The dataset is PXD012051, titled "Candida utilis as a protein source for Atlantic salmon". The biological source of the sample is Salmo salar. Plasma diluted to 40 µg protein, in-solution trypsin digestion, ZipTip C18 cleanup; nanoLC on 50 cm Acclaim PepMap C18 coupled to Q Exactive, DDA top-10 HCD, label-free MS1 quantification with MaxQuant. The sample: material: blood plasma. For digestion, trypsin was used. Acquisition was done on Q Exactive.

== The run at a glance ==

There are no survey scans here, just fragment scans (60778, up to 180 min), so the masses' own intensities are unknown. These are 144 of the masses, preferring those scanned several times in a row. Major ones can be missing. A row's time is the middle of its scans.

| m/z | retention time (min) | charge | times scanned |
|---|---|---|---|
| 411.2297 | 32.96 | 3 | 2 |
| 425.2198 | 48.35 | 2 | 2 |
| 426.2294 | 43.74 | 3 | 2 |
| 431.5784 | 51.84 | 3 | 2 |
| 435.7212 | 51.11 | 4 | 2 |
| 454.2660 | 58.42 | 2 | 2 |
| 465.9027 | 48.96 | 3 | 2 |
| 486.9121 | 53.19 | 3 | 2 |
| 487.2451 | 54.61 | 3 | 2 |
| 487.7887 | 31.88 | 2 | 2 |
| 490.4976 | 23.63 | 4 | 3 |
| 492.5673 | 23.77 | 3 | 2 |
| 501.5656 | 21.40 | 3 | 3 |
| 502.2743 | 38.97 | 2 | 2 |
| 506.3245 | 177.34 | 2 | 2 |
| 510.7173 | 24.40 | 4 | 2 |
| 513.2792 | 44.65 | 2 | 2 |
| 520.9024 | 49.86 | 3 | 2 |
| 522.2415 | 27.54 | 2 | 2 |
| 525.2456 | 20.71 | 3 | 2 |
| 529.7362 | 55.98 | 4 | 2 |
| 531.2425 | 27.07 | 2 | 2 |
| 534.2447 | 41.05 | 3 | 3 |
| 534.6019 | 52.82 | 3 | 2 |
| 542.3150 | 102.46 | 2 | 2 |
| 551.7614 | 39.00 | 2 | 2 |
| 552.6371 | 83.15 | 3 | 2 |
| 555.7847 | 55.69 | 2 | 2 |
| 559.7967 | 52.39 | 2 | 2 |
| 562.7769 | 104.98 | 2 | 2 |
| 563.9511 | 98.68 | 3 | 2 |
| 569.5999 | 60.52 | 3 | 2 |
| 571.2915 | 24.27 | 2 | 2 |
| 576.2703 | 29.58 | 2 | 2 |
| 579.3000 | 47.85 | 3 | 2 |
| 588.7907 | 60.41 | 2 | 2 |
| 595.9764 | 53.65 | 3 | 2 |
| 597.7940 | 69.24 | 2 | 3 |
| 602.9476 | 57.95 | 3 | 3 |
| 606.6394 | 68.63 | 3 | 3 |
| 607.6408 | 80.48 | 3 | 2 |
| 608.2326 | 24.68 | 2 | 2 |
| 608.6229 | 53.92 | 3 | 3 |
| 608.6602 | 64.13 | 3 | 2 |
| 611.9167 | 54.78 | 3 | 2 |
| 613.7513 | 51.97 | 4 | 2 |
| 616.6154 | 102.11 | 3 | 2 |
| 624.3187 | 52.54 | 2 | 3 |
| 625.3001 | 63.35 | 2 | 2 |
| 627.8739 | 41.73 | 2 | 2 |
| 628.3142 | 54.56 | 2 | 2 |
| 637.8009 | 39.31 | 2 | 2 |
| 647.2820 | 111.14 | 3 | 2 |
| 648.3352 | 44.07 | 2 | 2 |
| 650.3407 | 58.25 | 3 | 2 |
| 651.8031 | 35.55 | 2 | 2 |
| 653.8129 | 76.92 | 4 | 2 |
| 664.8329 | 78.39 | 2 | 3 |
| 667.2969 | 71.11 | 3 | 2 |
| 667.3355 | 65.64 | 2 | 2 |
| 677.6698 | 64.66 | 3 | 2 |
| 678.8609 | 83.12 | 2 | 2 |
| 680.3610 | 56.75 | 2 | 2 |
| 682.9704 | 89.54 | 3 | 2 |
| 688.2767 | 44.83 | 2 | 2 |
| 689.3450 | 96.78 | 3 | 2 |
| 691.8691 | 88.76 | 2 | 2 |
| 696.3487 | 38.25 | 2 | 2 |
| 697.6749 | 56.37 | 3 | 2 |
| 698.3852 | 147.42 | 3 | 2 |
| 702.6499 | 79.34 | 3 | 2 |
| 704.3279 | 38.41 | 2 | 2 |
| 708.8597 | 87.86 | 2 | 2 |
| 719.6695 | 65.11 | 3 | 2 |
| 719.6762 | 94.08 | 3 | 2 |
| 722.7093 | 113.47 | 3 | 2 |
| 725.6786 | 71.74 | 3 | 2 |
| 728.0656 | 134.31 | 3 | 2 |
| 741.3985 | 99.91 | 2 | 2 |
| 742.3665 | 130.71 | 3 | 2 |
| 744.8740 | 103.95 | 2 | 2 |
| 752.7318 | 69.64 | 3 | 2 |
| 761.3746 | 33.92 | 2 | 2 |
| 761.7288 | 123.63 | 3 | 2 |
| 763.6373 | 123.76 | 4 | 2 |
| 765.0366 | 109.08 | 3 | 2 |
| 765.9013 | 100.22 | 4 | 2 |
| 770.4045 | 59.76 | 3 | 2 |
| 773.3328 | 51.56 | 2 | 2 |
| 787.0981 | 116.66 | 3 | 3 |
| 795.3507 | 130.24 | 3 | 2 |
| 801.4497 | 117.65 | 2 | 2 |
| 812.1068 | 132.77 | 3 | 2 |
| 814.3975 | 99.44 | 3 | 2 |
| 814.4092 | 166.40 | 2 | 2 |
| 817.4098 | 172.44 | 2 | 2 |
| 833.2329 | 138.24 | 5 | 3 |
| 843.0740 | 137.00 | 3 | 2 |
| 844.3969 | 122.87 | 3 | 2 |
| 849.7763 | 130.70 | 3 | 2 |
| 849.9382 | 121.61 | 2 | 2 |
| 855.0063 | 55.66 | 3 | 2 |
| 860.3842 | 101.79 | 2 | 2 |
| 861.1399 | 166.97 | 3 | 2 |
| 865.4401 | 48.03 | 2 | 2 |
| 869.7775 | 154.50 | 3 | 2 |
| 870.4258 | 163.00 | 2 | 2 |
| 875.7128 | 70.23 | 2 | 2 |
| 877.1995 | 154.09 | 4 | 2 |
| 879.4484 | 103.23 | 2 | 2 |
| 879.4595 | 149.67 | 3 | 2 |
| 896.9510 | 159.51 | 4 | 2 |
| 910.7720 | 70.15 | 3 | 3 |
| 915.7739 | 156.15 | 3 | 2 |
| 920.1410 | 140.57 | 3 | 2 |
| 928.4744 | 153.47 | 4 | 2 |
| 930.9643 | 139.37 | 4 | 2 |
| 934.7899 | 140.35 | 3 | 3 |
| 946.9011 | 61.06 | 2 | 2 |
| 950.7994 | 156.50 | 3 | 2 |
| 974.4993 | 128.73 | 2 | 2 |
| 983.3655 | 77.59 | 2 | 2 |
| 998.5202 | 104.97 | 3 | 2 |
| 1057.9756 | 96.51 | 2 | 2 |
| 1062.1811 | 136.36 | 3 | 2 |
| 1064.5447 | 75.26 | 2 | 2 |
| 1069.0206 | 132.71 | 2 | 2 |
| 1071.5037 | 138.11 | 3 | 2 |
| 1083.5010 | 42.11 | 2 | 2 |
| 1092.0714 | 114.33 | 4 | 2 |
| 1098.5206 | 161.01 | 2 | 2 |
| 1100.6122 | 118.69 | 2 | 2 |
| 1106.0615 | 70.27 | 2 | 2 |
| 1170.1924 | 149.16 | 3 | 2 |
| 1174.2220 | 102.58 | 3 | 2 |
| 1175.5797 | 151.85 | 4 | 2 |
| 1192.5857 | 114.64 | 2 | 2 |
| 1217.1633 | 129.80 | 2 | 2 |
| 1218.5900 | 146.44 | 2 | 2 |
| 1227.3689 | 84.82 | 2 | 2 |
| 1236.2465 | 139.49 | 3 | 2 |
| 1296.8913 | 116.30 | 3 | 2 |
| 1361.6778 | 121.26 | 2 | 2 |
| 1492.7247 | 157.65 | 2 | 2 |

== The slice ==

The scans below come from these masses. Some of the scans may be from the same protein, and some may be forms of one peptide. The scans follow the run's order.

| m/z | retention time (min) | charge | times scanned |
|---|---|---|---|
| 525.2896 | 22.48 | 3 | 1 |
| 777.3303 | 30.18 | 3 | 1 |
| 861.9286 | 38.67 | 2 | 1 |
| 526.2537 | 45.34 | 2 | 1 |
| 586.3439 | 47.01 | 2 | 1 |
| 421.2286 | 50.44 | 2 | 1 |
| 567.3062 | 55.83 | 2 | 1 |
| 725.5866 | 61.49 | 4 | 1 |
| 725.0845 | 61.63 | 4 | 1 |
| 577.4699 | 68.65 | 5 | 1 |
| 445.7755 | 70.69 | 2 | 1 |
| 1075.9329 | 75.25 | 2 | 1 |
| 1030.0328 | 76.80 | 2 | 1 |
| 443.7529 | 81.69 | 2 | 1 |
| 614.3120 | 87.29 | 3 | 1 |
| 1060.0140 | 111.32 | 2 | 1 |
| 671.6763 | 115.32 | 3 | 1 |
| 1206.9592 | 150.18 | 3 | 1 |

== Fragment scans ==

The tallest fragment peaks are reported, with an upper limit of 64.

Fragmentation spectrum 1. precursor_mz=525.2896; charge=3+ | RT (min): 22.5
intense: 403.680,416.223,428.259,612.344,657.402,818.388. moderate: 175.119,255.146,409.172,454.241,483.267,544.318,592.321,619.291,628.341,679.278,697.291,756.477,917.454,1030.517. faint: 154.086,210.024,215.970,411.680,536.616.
ID: NRGQYQAVLKPGSR
Estimated confidence: secure
Protein: Apolipoprotein F (APOF, B5X1J5)
Fragment ions: 175.12 -> y1; 416.22 -> y4; 544.32 -> y5; 619.29 -> b5; 628.34 -> b11 2+; 657.40 -> y6; 818.39 -> b7; 917.45 -> b8

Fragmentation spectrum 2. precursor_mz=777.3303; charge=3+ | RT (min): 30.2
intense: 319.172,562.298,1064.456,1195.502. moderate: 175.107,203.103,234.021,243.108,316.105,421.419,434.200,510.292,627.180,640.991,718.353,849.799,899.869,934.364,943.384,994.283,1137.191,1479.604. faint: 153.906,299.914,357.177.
ID: TTNQSSQ[+0.9840]YSHMGSSDNAVDGSR
Estimated confidence: uncertain
Also possible: TTNQSSQYSHMGSSDNAVDGSR with an M+1 precursor - outside chance
The extra dalton could be deamidation or an isotope peak.
Protein: Uncharacterized protein isoform X1 (LOC106605344, A0A1S3RWS0)
Fragment ions under the best match: 175.11 -> a2; 203.10 -> b2; 243.11 -> internal-NQ; 319.17 -> y3; 434.20 -> y4; 718.35 -> y7; 899.87 -> y17 2+; 943.38 -> y18 2+; 1064.46 -> y11; 1195.50 -> y12

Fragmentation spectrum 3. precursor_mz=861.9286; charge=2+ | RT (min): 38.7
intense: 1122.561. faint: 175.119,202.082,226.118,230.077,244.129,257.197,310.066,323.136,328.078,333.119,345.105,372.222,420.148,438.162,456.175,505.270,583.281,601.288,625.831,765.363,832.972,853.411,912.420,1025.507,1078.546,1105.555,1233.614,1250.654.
ID: DNDKKPIFMETTQR
Estimated confidence: secure
Protein: Heavy metal-binding protein HIP isoform X1 (LOC123743801, A0ABM3F4X4)
Fragment ions: 175.12 -> y1; 202.08 -> a2; 230.08 -> b2; 244.13 -> internal-DK; 257.20 -> internal-KK; 328.08 -> b3-NH3; 345.11 -> b3; 372.22 -> internal-DKK; 456.18 -> b4-NH3; 505.27 -> y4; 583.28 -> b5-H2O; 601.29 -> b5; 625.83 -> y10 2+; 853.41 -> prec-NH3 2+; 912.42 -> y7; 1025.51 -> y8; 1122.56 -> y9; 1250.65 -> y10

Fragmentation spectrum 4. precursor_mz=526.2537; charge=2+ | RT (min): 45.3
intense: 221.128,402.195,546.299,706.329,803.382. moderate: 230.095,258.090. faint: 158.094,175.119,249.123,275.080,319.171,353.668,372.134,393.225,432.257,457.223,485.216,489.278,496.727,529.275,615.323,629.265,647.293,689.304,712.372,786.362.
ID: TFPC[+57.0215]GGISGR
Estimated confidence: secure
Protein: Uncharacterized protein isoform X1 (LOC106605344, A0A1S3RWS0)
Fragment ions: 158.09 -> y1-NH3; 175.12 -> y1; 221.13 -> a2; 230.10 -> internal-PC[+57.0215]-CO; 249.12 -> b2; 258.09 -> internal-PC[+57.0215]; 275.08 -> internal-C[+57.0215]GG; 319.17 -> y3; 353.67 -> y7 2+; 372.13 -> internal-PC[+57.0215]GG; 402.20 -> y8 2+; 432.26 -> y4; 485.22 -> internal-PC[+57.0215]GGI; 489.28 -> y5; 529.28 -> y6-NH3; 546.30 -> y6; 689.30 -> y7-NH3; 706.33 -> y7; 786.36 -> y8-NH3; 803.38 -> y8

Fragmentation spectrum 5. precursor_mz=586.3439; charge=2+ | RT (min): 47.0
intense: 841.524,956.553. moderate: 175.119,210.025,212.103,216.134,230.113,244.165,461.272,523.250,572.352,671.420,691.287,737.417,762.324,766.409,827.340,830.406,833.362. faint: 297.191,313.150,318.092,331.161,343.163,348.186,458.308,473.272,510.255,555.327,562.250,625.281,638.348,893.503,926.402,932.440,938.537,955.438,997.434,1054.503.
ID: SKDGLVNVALR
Estimated confidence: secure
Protein: Uncharacterized protein isoform X1 (LOC106605344, A0A1S3RWS0)
Fragment ions: 175.12 -> y1; 216.13 -> b2; 313.15 -> b3-H2O; 331.16 -> b3; 458.31 -> y4; 555.33 -> y5-NH3; 572.35 -> y5; 671.42 -> y6; 841.52 -> y8; 938.54 -> y9-H2O; 956.55 -> y9

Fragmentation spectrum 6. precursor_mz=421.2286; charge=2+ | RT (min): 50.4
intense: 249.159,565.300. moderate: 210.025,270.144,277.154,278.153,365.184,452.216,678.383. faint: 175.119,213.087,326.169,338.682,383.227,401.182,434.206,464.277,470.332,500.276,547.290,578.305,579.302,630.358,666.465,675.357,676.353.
ID: YLLSSMK
Estimated confidence: secure
Protein: Apolipoprotein F (APOF, B5X1J5)
Fragment ions: 249.16 -> a2; 277.15 -> b2; 278.15 -> y2; 365.18 -> y3; 434.21 -> y4-H2O; 452.22 -> y4; 547.29 -> y5-H2O; 565.30 -> y5; 678.38 -> y6

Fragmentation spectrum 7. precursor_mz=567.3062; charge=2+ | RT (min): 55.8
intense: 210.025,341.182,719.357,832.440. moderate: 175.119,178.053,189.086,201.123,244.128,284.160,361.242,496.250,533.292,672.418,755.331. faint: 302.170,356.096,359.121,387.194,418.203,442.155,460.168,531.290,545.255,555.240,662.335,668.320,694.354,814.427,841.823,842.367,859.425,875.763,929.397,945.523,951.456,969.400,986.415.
ID: TSILGEGDTIK
Estimated confidence: secure
Protein: Apolipoprotein F (APOF, B5X1J5)
Fragment ions: 189.09 -> b2; 201.12 -> internal-SI; 284.16 -> b3-H2O; 302.17 -> b3; 359.12 -> internal-GEGD; 361.24 -> y3; 533.29 -> y5; 662.34 -> y6; 719.36 -> y7; 814.43 -> y8-H2O; 832.44 -> y8; 945.52 -> y9

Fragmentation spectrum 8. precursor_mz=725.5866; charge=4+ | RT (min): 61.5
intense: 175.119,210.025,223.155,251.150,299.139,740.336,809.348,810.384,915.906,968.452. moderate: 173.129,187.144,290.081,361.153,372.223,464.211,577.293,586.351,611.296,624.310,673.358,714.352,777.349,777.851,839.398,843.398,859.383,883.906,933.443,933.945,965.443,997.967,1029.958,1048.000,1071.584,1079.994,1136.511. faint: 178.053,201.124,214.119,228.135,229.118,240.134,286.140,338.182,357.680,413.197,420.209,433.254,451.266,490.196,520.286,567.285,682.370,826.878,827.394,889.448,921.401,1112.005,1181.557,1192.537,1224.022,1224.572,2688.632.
ID: HLSLC[+57.0215]EVEVNVGSRPDM[+15.9949]DEHLSSDR with an M+2 precursor
Estimated confidence: probable
Protein: Uncharacterized protein isoform X1 (LOC106605344, A0A1S3RWS0)
Fragment ions: 173.13 -> internal-LS-CO; 175.12 -> y1; 201.12 -> internal-LS; 214.12 -> internal-VN; 223.16 -> a2; 229.12 -> internal-EV; 251.15 -> b2; 290.08 -> internal-C[+57.0215]E; 338.18 -> b3; 357.68 -> y6 2+; 361.15 -> internal-SLC[+57.0215]; 413.20 -> y7-H2O 2+; 420.21 -> b7 2+; 433.25 -> b4-H2O; 451.27 -> b4; 464.21 -> y4; 490.20 -> internal-SLC[+57.0215]E; 577.29 -> y5; 611.30 -> b5; 714.35 -> y6; 740.34 -> b6; 777.35 -> y14-CH4SO 2+; 777.85 -> y14-CH4SO 2+ M+1; 809.35 -> y14 2+; 839.40 -> b7; 843.40 -> y7; 883.91 -> y16-CH4SO 2+; 915.91 -> y16 2+; 933.44 -> y17-CH4SO 2+; 933.95 -> y17-CH4SO 2+ M+1; 965.44 -> y17 2+; 968.45 -> b8; 997.97 -> y18-CH4SO 2+; 1029.96 -> y18 2+; 1181.56 -> b10; 1224.02 -> y21 2+

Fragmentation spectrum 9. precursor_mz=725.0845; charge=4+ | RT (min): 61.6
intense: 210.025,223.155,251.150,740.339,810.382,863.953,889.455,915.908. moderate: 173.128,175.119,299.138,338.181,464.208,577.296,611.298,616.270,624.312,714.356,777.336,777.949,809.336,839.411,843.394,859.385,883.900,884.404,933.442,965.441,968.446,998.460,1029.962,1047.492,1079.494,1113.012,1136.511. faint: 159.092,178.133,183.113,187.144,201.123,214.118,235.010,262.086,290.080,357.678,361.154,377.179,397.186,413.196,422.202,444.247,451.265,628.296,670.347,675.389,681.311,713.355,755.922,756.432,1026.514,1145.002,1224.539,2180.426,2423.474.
ID: HLSLC[+57.0215]EVEVNVGSRPDM[+15.9949]DEHLSSDR
Estimated confidence: secure
Protein: Uncharacterized protein isoform X1 (LOC106605344, A0A1S3RWS0)
Fragment ions: 173.13 -> internal-LS-CO; 175.12 -> y1; 183.11 -> internal-LS-H2O; 201.12 -> internal-LS; 214.12 -> internal-VN; 223.16 -> a2; 251.15 -> b2; 262.09 -> internal-C[+57.0215]E-CO; 290.08 -> internal-C[+57.0215]E; 338.18 -> b3; 357.68 -> y6 2+; 361.15 -> internal-SLC[+57.0215]; 377.18 -> y3; 413.20 -> y7-H2O 2+; 422.20 -> y7 2+; 451.27 -> b4; 464.21 -> y4; 577.30 -> y5; 611.30 -> b5; 714.36 -> y6; 740.34 -> b6; 809.34 -> y14 2+; 839.41 -> b7; 843.39 -> y7; 883.90 -> y16-CH4SO 2+; 884.40 -> y16-CH4SO 2+ M+1; 915.91 -> y16 2+; 933.44 -> y17-CH4SO 2+; 965.44 -> y17 2+; 968.45 -> b8; 1029.96 -> y18 2+; 1047.49 -> y19-CH4SO 2+; 1079.49 -> y19 2+

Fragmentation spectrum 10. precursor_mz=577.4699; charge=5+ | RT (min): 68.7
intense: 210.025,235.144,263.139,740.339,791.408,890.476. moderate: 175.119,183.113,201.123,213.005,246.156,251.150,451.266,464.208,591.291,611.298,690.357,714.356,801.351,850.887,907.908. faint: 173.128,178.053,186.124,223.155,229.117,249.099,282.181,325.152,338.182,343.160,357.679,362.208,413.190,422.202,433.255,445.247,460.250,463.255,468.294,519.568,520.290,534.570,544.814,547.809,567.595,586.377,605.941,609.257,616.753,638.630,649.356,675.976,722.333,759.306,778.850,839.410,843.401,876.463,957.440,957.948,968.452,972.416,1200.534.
ID: HLSLC[+57.0215]EVEVNVGSRPDMDEHLSSDR with an M+2 precursor
Estimated confidence: secure
Protein: Uncharacterized protein isoform X1 (LOC106605344, A0A1S3RWS0)
Fragment ions: 175.12 -> y1; 223.16 -> a2; 251.15 -> b2; 325.15 -> internal-EVN-H2O; 338.18 -> b3; 343.16 -> internal-EVN; 357.68 -> y6 2+; 422.20 -> y7 2+; 433.26 -> b4-H2O; 451.27 -> b4; 464.21 -> y4; 534.57 -> y14 3+; 567.60 -> y15 3+; 591.29 -> b10 2+; 611.30 -> b5; 638.63 -> y17 3+; 714.36 -> y6; 722.33 -> b6-H2O; 740.34 -> b6; 801.35 -> y14 2+; 839.41 -> b7; 843.40 -> y7; 850.89 -> y15 2+; 907.91 -> y16 2+; 957.44 -> y17 2+; 957.95 -> y17 2+ M+1; 968.45 -> b8

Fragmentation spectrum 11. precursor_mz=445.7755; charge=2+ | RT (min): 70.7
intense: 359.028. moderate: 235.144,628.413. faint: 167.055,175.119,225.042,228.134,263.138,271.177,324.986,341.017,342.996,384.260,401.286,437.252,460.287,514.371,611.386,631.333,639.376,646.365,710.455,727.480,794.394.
ID: YVNILLR
Estimated confidence: secure
Protein: Uncharacterized protein isoform X1 (LOC106605344, A0A1S3RWS0)
Fragment ions: 175.12 -> y1; 228.13 -> internal-NI; 235.14 -> a2; 263.14 -> b2; 271.18 -> y2-NH3; 384.26 -> y3-NH3; 401.29 -> y3; 514.37 -> y4; 611.39 -> y5-NH3; 628.41 -> y5; 710.46 -> y6-NH3; 727.48 -> y6

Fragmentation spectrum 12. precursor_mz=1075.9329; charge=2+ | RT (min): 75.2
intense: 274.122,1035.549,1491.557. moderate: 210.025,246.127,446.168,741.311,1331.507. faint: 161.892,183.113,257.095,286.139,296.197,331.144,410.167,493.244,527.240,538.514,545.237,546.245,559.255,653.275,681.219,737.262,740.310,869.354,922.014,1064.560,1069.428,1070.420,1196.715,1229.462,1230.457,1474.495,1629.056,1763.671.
ID: not identified

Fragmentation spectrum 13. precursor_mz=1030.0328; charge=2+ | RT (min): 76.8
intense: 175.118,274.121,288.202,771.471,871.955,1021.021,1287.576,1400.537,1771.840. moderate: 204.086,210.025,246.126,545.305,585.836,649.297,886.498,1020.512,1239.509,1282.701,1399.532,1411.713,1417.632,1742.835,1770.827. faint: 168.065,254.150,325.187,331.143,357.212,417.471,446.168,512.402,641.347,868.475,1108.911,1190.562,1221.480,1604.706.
ID: VSESQVEEQRDLLQELR with an M+1 precursor
Estimated confidence: probable
Protein: Heavy metal-binding protein HIP isoform X1 (LOC123743801, A0ABM3F4X4)
Fragment ions: 175.12 -> y1; 288.20 -> y2; 545.31 -> y4; 585.84 -> y9 2+; 641.35 -> y10-H2O 2+; 771.47 -> y6; 868.48 -> y7-H2O; 871.96 -> y14 2+; 886.50 -> y7; 1020.51 -> prec-H2O 2+; 1021.02 -> prec-NH3 2+; 1287.58 -> b11; 1411.71 -> y11-NH3; 1770.83 -> b15; 1771.84 -> b15 M+1

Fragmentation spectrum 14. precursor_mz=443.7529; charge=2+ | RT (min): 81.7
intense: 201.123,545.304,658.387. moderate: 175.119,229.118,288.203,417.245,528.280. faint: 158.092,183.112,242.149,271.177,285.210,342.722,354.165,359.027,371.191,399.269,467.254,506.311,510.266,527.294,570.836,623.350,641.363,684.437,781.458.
ID: DLLQELR
Estimated confidence: secure
Protein: Heavy metal-binding protein HIP isoform X1 (LOC123743801, A0ABM3F4X4)
Fragment ions: 158.09 -> y1-NH3; 175.12 -> y1; 201.12 -> a2; 229.12 -> b2; 242.15 -> internal-LQ; 271.18 -> y2-NH3; 288.20 -> y2; 371.19 -> internal-LQE; 417.25 -> y3; 527.29 -> y4-H2O; 528.28 -> y4-NH3; 545.30 -> y4; 641.36 -> y5-NH3; 658.39 -> y5

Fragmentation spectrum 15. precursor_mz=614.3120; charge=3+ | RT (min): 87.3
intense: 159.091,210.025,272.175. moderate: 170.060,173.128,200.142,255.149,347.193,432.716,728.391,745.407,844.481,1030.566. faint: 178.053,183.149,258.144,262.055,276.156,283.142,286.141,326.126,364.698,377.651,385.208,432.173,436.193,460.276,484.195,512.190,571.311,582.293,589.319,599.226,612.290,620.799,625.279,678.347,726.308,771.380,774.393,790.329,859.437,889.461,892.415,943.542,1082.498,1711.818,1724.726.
ID: WLADMGHSVVGVEIAEK
Estimated confidence: secure
Protein: thiopurine S-methyltransferase (TPMT, B5XCX0)
Fragment ions: 159.09 -> immonium W; 258.14 -> y2-H2O; 272.18 -> a2; 276.16 -> y2; 286.14 -> internal-GVE; 326.13 -> internal-MGH; 347.19 -> y3; 364.70 -> y7-NH3 2+; 385.21 -> internal-VGVE; 460.28 -> y4; 571.31 -> y5-H2O; 589.32 -> y5; 678.35 -> y13 2+; 728.39 -> y7-NH3; 745.41 -> y7; 771.38 -> y15 2+; 774.39 -> b15-H2O 2+; 844.48 -> y8; 943.54 -> y9; 1030.57 -> y10

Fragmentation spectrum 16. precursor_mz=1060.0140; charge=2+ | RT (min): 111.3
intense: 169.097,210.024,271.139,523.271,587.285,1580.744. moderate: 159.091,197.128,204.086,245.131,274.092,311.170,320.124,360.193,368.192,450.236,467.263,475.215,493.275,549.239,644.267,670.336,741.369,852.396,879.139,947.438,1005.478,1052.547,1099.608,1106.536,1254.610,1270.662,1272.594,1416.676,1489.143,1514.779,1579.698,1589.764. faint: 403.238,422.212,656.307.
ID: APVN[+0.9840]GVYYFTYTAFTTSSK with an M+1 precursor
Estimated confidence: uncertain
Also possible: APVNGVYYFTYTAFTTSSK with an M+2 precursor - outside chance
The extra dalton could be deamidation or an isotope peak.
Protein: Heavy metal-binding protein HIP isoform X1 (LOC123743801, A0ABM3F4X4)
Fragment ions under the best match: 169.10 -> b2; 523.27 -> y5; 670.34 -> y6; 741.37 -> y7; 1005.48 -> y9; 1106.54 -> y10; 1416.68 -> y12

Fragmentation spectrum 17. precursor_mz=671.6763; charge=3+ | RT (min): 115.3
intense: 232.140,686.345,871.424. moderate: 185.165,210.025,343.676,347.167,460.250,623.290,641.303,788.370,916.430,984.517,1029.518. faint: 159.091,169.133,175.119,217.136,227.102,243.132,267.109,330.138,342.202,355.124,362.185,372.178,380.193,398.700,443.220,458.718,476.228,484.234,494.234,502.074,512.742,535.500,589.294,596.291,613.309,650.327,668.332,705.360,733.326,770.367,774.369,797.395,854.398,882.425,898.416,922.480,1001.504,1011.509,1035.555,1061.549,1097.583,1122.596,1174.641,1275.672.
ID: EHLNFFQLLGQPEIN[+0.9840]GR
Estimated confidence: secure
Protein: Retinoic acid receptor responder protein 2 (LOC123741599, A0ABM3EH65)
Fragment ions: 175.12 -> y1; 227.10 -> internal-PE; 232.14 -> y2; 243.13 -> internal-EI; 267.11 -> b2; 330.14 -> y3-NH3; 343.68 -> y6 2+; 347.17 -> y3; 362.19 -> b3-H2O; 380.19 -> b3; 398.70 -> y7-H2O 2+; 443.22 -> y4-NH3; 458.72 -> b7 2+; 460.25 -> y4; 476.23 -> b4-H2O; 494.23 -> b4; 589.29 -> y5; 613.31 -> a5; 623.29 -> b5-H2O; 641.30 -> b5; 668.33 -> y6-H2O; 686.35 -> y6; 770.37 -> b6-H2O; 788.37 -> b6; 854.40 -> y8-NH3; 871.42 -> y8; 898.42 -> b7-H2O; 916.43 -> b7; 984.52 -> y9; 1011.51 -> b8-H2O; 1029.52 -> b8; 1097.58 -> y10

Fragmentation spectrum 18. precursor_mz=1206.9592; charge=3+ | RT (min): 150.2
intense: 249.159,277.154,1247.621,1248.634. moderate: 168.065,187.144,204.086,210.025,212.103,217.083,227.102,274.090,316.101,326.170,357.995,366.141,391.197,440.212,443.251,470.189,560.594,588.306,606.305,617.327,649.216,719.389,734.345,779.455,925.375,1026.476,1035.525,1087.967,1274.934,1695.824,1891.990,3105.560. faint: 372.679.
ID: YLLDTLLYNPEVYKGPPFFVPDEQVQSLFGK with an M+2 precursor
Estimated confidence: uncertain
Also possible: YLLDTLLYN[+0.9840]PEVYKGPPFFVPDEQVQSLFGK with an M+1 precursor - outside chance
The extra dalton could be deamidation or an isotope peak.
Protein: thiopurine S-methyltransferase (TPMT, B5XCX0), if the peptide is right
Fragment ions under the best match: 249.16 -> a2; 277.15 -> b2; 326.17 -> internal-PEV; 391.20 -> internal-LYN; 440.21 -> internal-NPEV; 443.25 -> internal-LLDT; 470.19 -> internal-PDEQ; 588.31 -> b5-H2O; 606.31 -> b5; 617.33 -> internal-PEVYK; 719.39 -> b6; 1247.62 -> y11; 1248.63 -> y11 M+1; 1891.99 -> y17

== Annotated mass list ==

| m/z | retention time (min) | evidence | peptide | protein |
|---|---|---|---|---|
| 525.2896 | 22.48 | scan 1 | NRGQYQAVLKPGSR | APOF |
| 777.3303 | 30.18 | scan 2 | TTNQSSQ[+0.9840]YSHMGSSDNAVDGSR (uncertain) | Uncharacterized protein isoform X1 (A0A1S3RWS0) |
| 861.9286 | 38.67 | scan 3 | DNDKKPIFMETTQR | Heavy metal-binding protein HIP isoform X1 (A0ABM3F4X4) |
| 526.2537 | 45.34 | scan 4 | TFPC[+57.0215]GGISGR | Uncharacterized protein isoform X1 (A0A1S3RWS0) |
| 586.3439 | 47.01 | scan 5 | SKDGLVNVALR | Uncharacterized protein isoform X1 (A0A1S3RWS0) |
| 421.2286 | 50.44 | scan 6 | YLLSSMK | APOF |
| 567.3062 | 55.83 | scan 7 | TSILGEGDTIK | APOF |
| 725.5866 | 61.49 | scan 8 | HLSLC[+57.0215]EVEVNVGSRPDM[+15.9949]DEHLSSDR with an M+2 precursor | Uncharacterized protein isoform X1 (A0A1S3RWS0) |
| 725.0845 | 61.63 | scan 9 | HLSLC[+57.0215]EVEVNVGSRPDM[+15.9949]DEHLSSDR | Uncharacterized protein isoform X1 (A0A1S3RWS0) |
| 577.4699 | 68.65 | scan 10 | HLSLC[+57.0215]EVEVNVGSRPDMDEHLSSDR with an M+2 precursor | Uncharacterized protein isoform X1 (A0A1S3RWS0) |
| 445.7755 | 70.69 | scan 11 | YVNILLR | Uncharacterized protein isoform X1 (A0A1S3RWS0) |
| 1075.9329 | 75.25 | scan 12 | unlabelled | - |
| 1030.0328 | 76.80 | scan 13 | VSESQVEEQRDLLQELR with an M+1 precursor | Heavy metal-binding protein HIP isoform X1 (A0ABM3F4X4) |
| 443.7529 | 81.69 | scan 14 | DLLQELR | Heavy metal-binding protein HIP isoform X1 (A0ABM3F4X4) |
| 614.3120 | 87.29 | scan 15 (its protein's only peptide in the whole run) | WLADMGHSVVGVEIAEK | TPMT (rests on one peptide) |
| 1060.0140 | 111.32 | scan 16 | APVN[+0.9840]GVYYFTYTAFTTSSK with an M+1 precursor (uncertain) | Heavy metal-binding protein HIP isoform X1 (A0ABM3F4X4) |
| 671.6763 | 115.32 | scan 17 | EHLNFFQLLGQPEIN[+0.9840]GR | Retinoic acid receptor responder protein 2 (A0ABM3EH65) |
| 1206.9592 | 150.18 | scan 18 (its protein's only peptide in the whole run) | YLLDTLLYNPEVYKGPPFFVPDEQVQSLFGK with an M+2 precursor (uncertain) | TPMT, if the peptide is right (rests on one peptide) |

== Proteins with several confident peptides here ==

- Scans 1, 6 and 7: 3 peptides of Apolipoprotein F (APOF, B5X1J5). These scans cover residues 38-48, 276-289 and 412-418 of its 438 residues.
- Scans 2, 4, 5, 8, 9, 10 and 11: 5 peptides of Uncharacterized protein isoform X1 (LOC106605344, A0A1S3RWS0). These scans cover residues 19-29, 192-213, 314-338 and 467-483 of its 530 residues.
- Scans 3, 13, 14 and 16: 4 peptides of Heavy metal-binding protein HIP isoform X1 (LOC123743801, A0ABM3F4X4). These scans cover residues 25-55 and 182-200 of its 268 residues.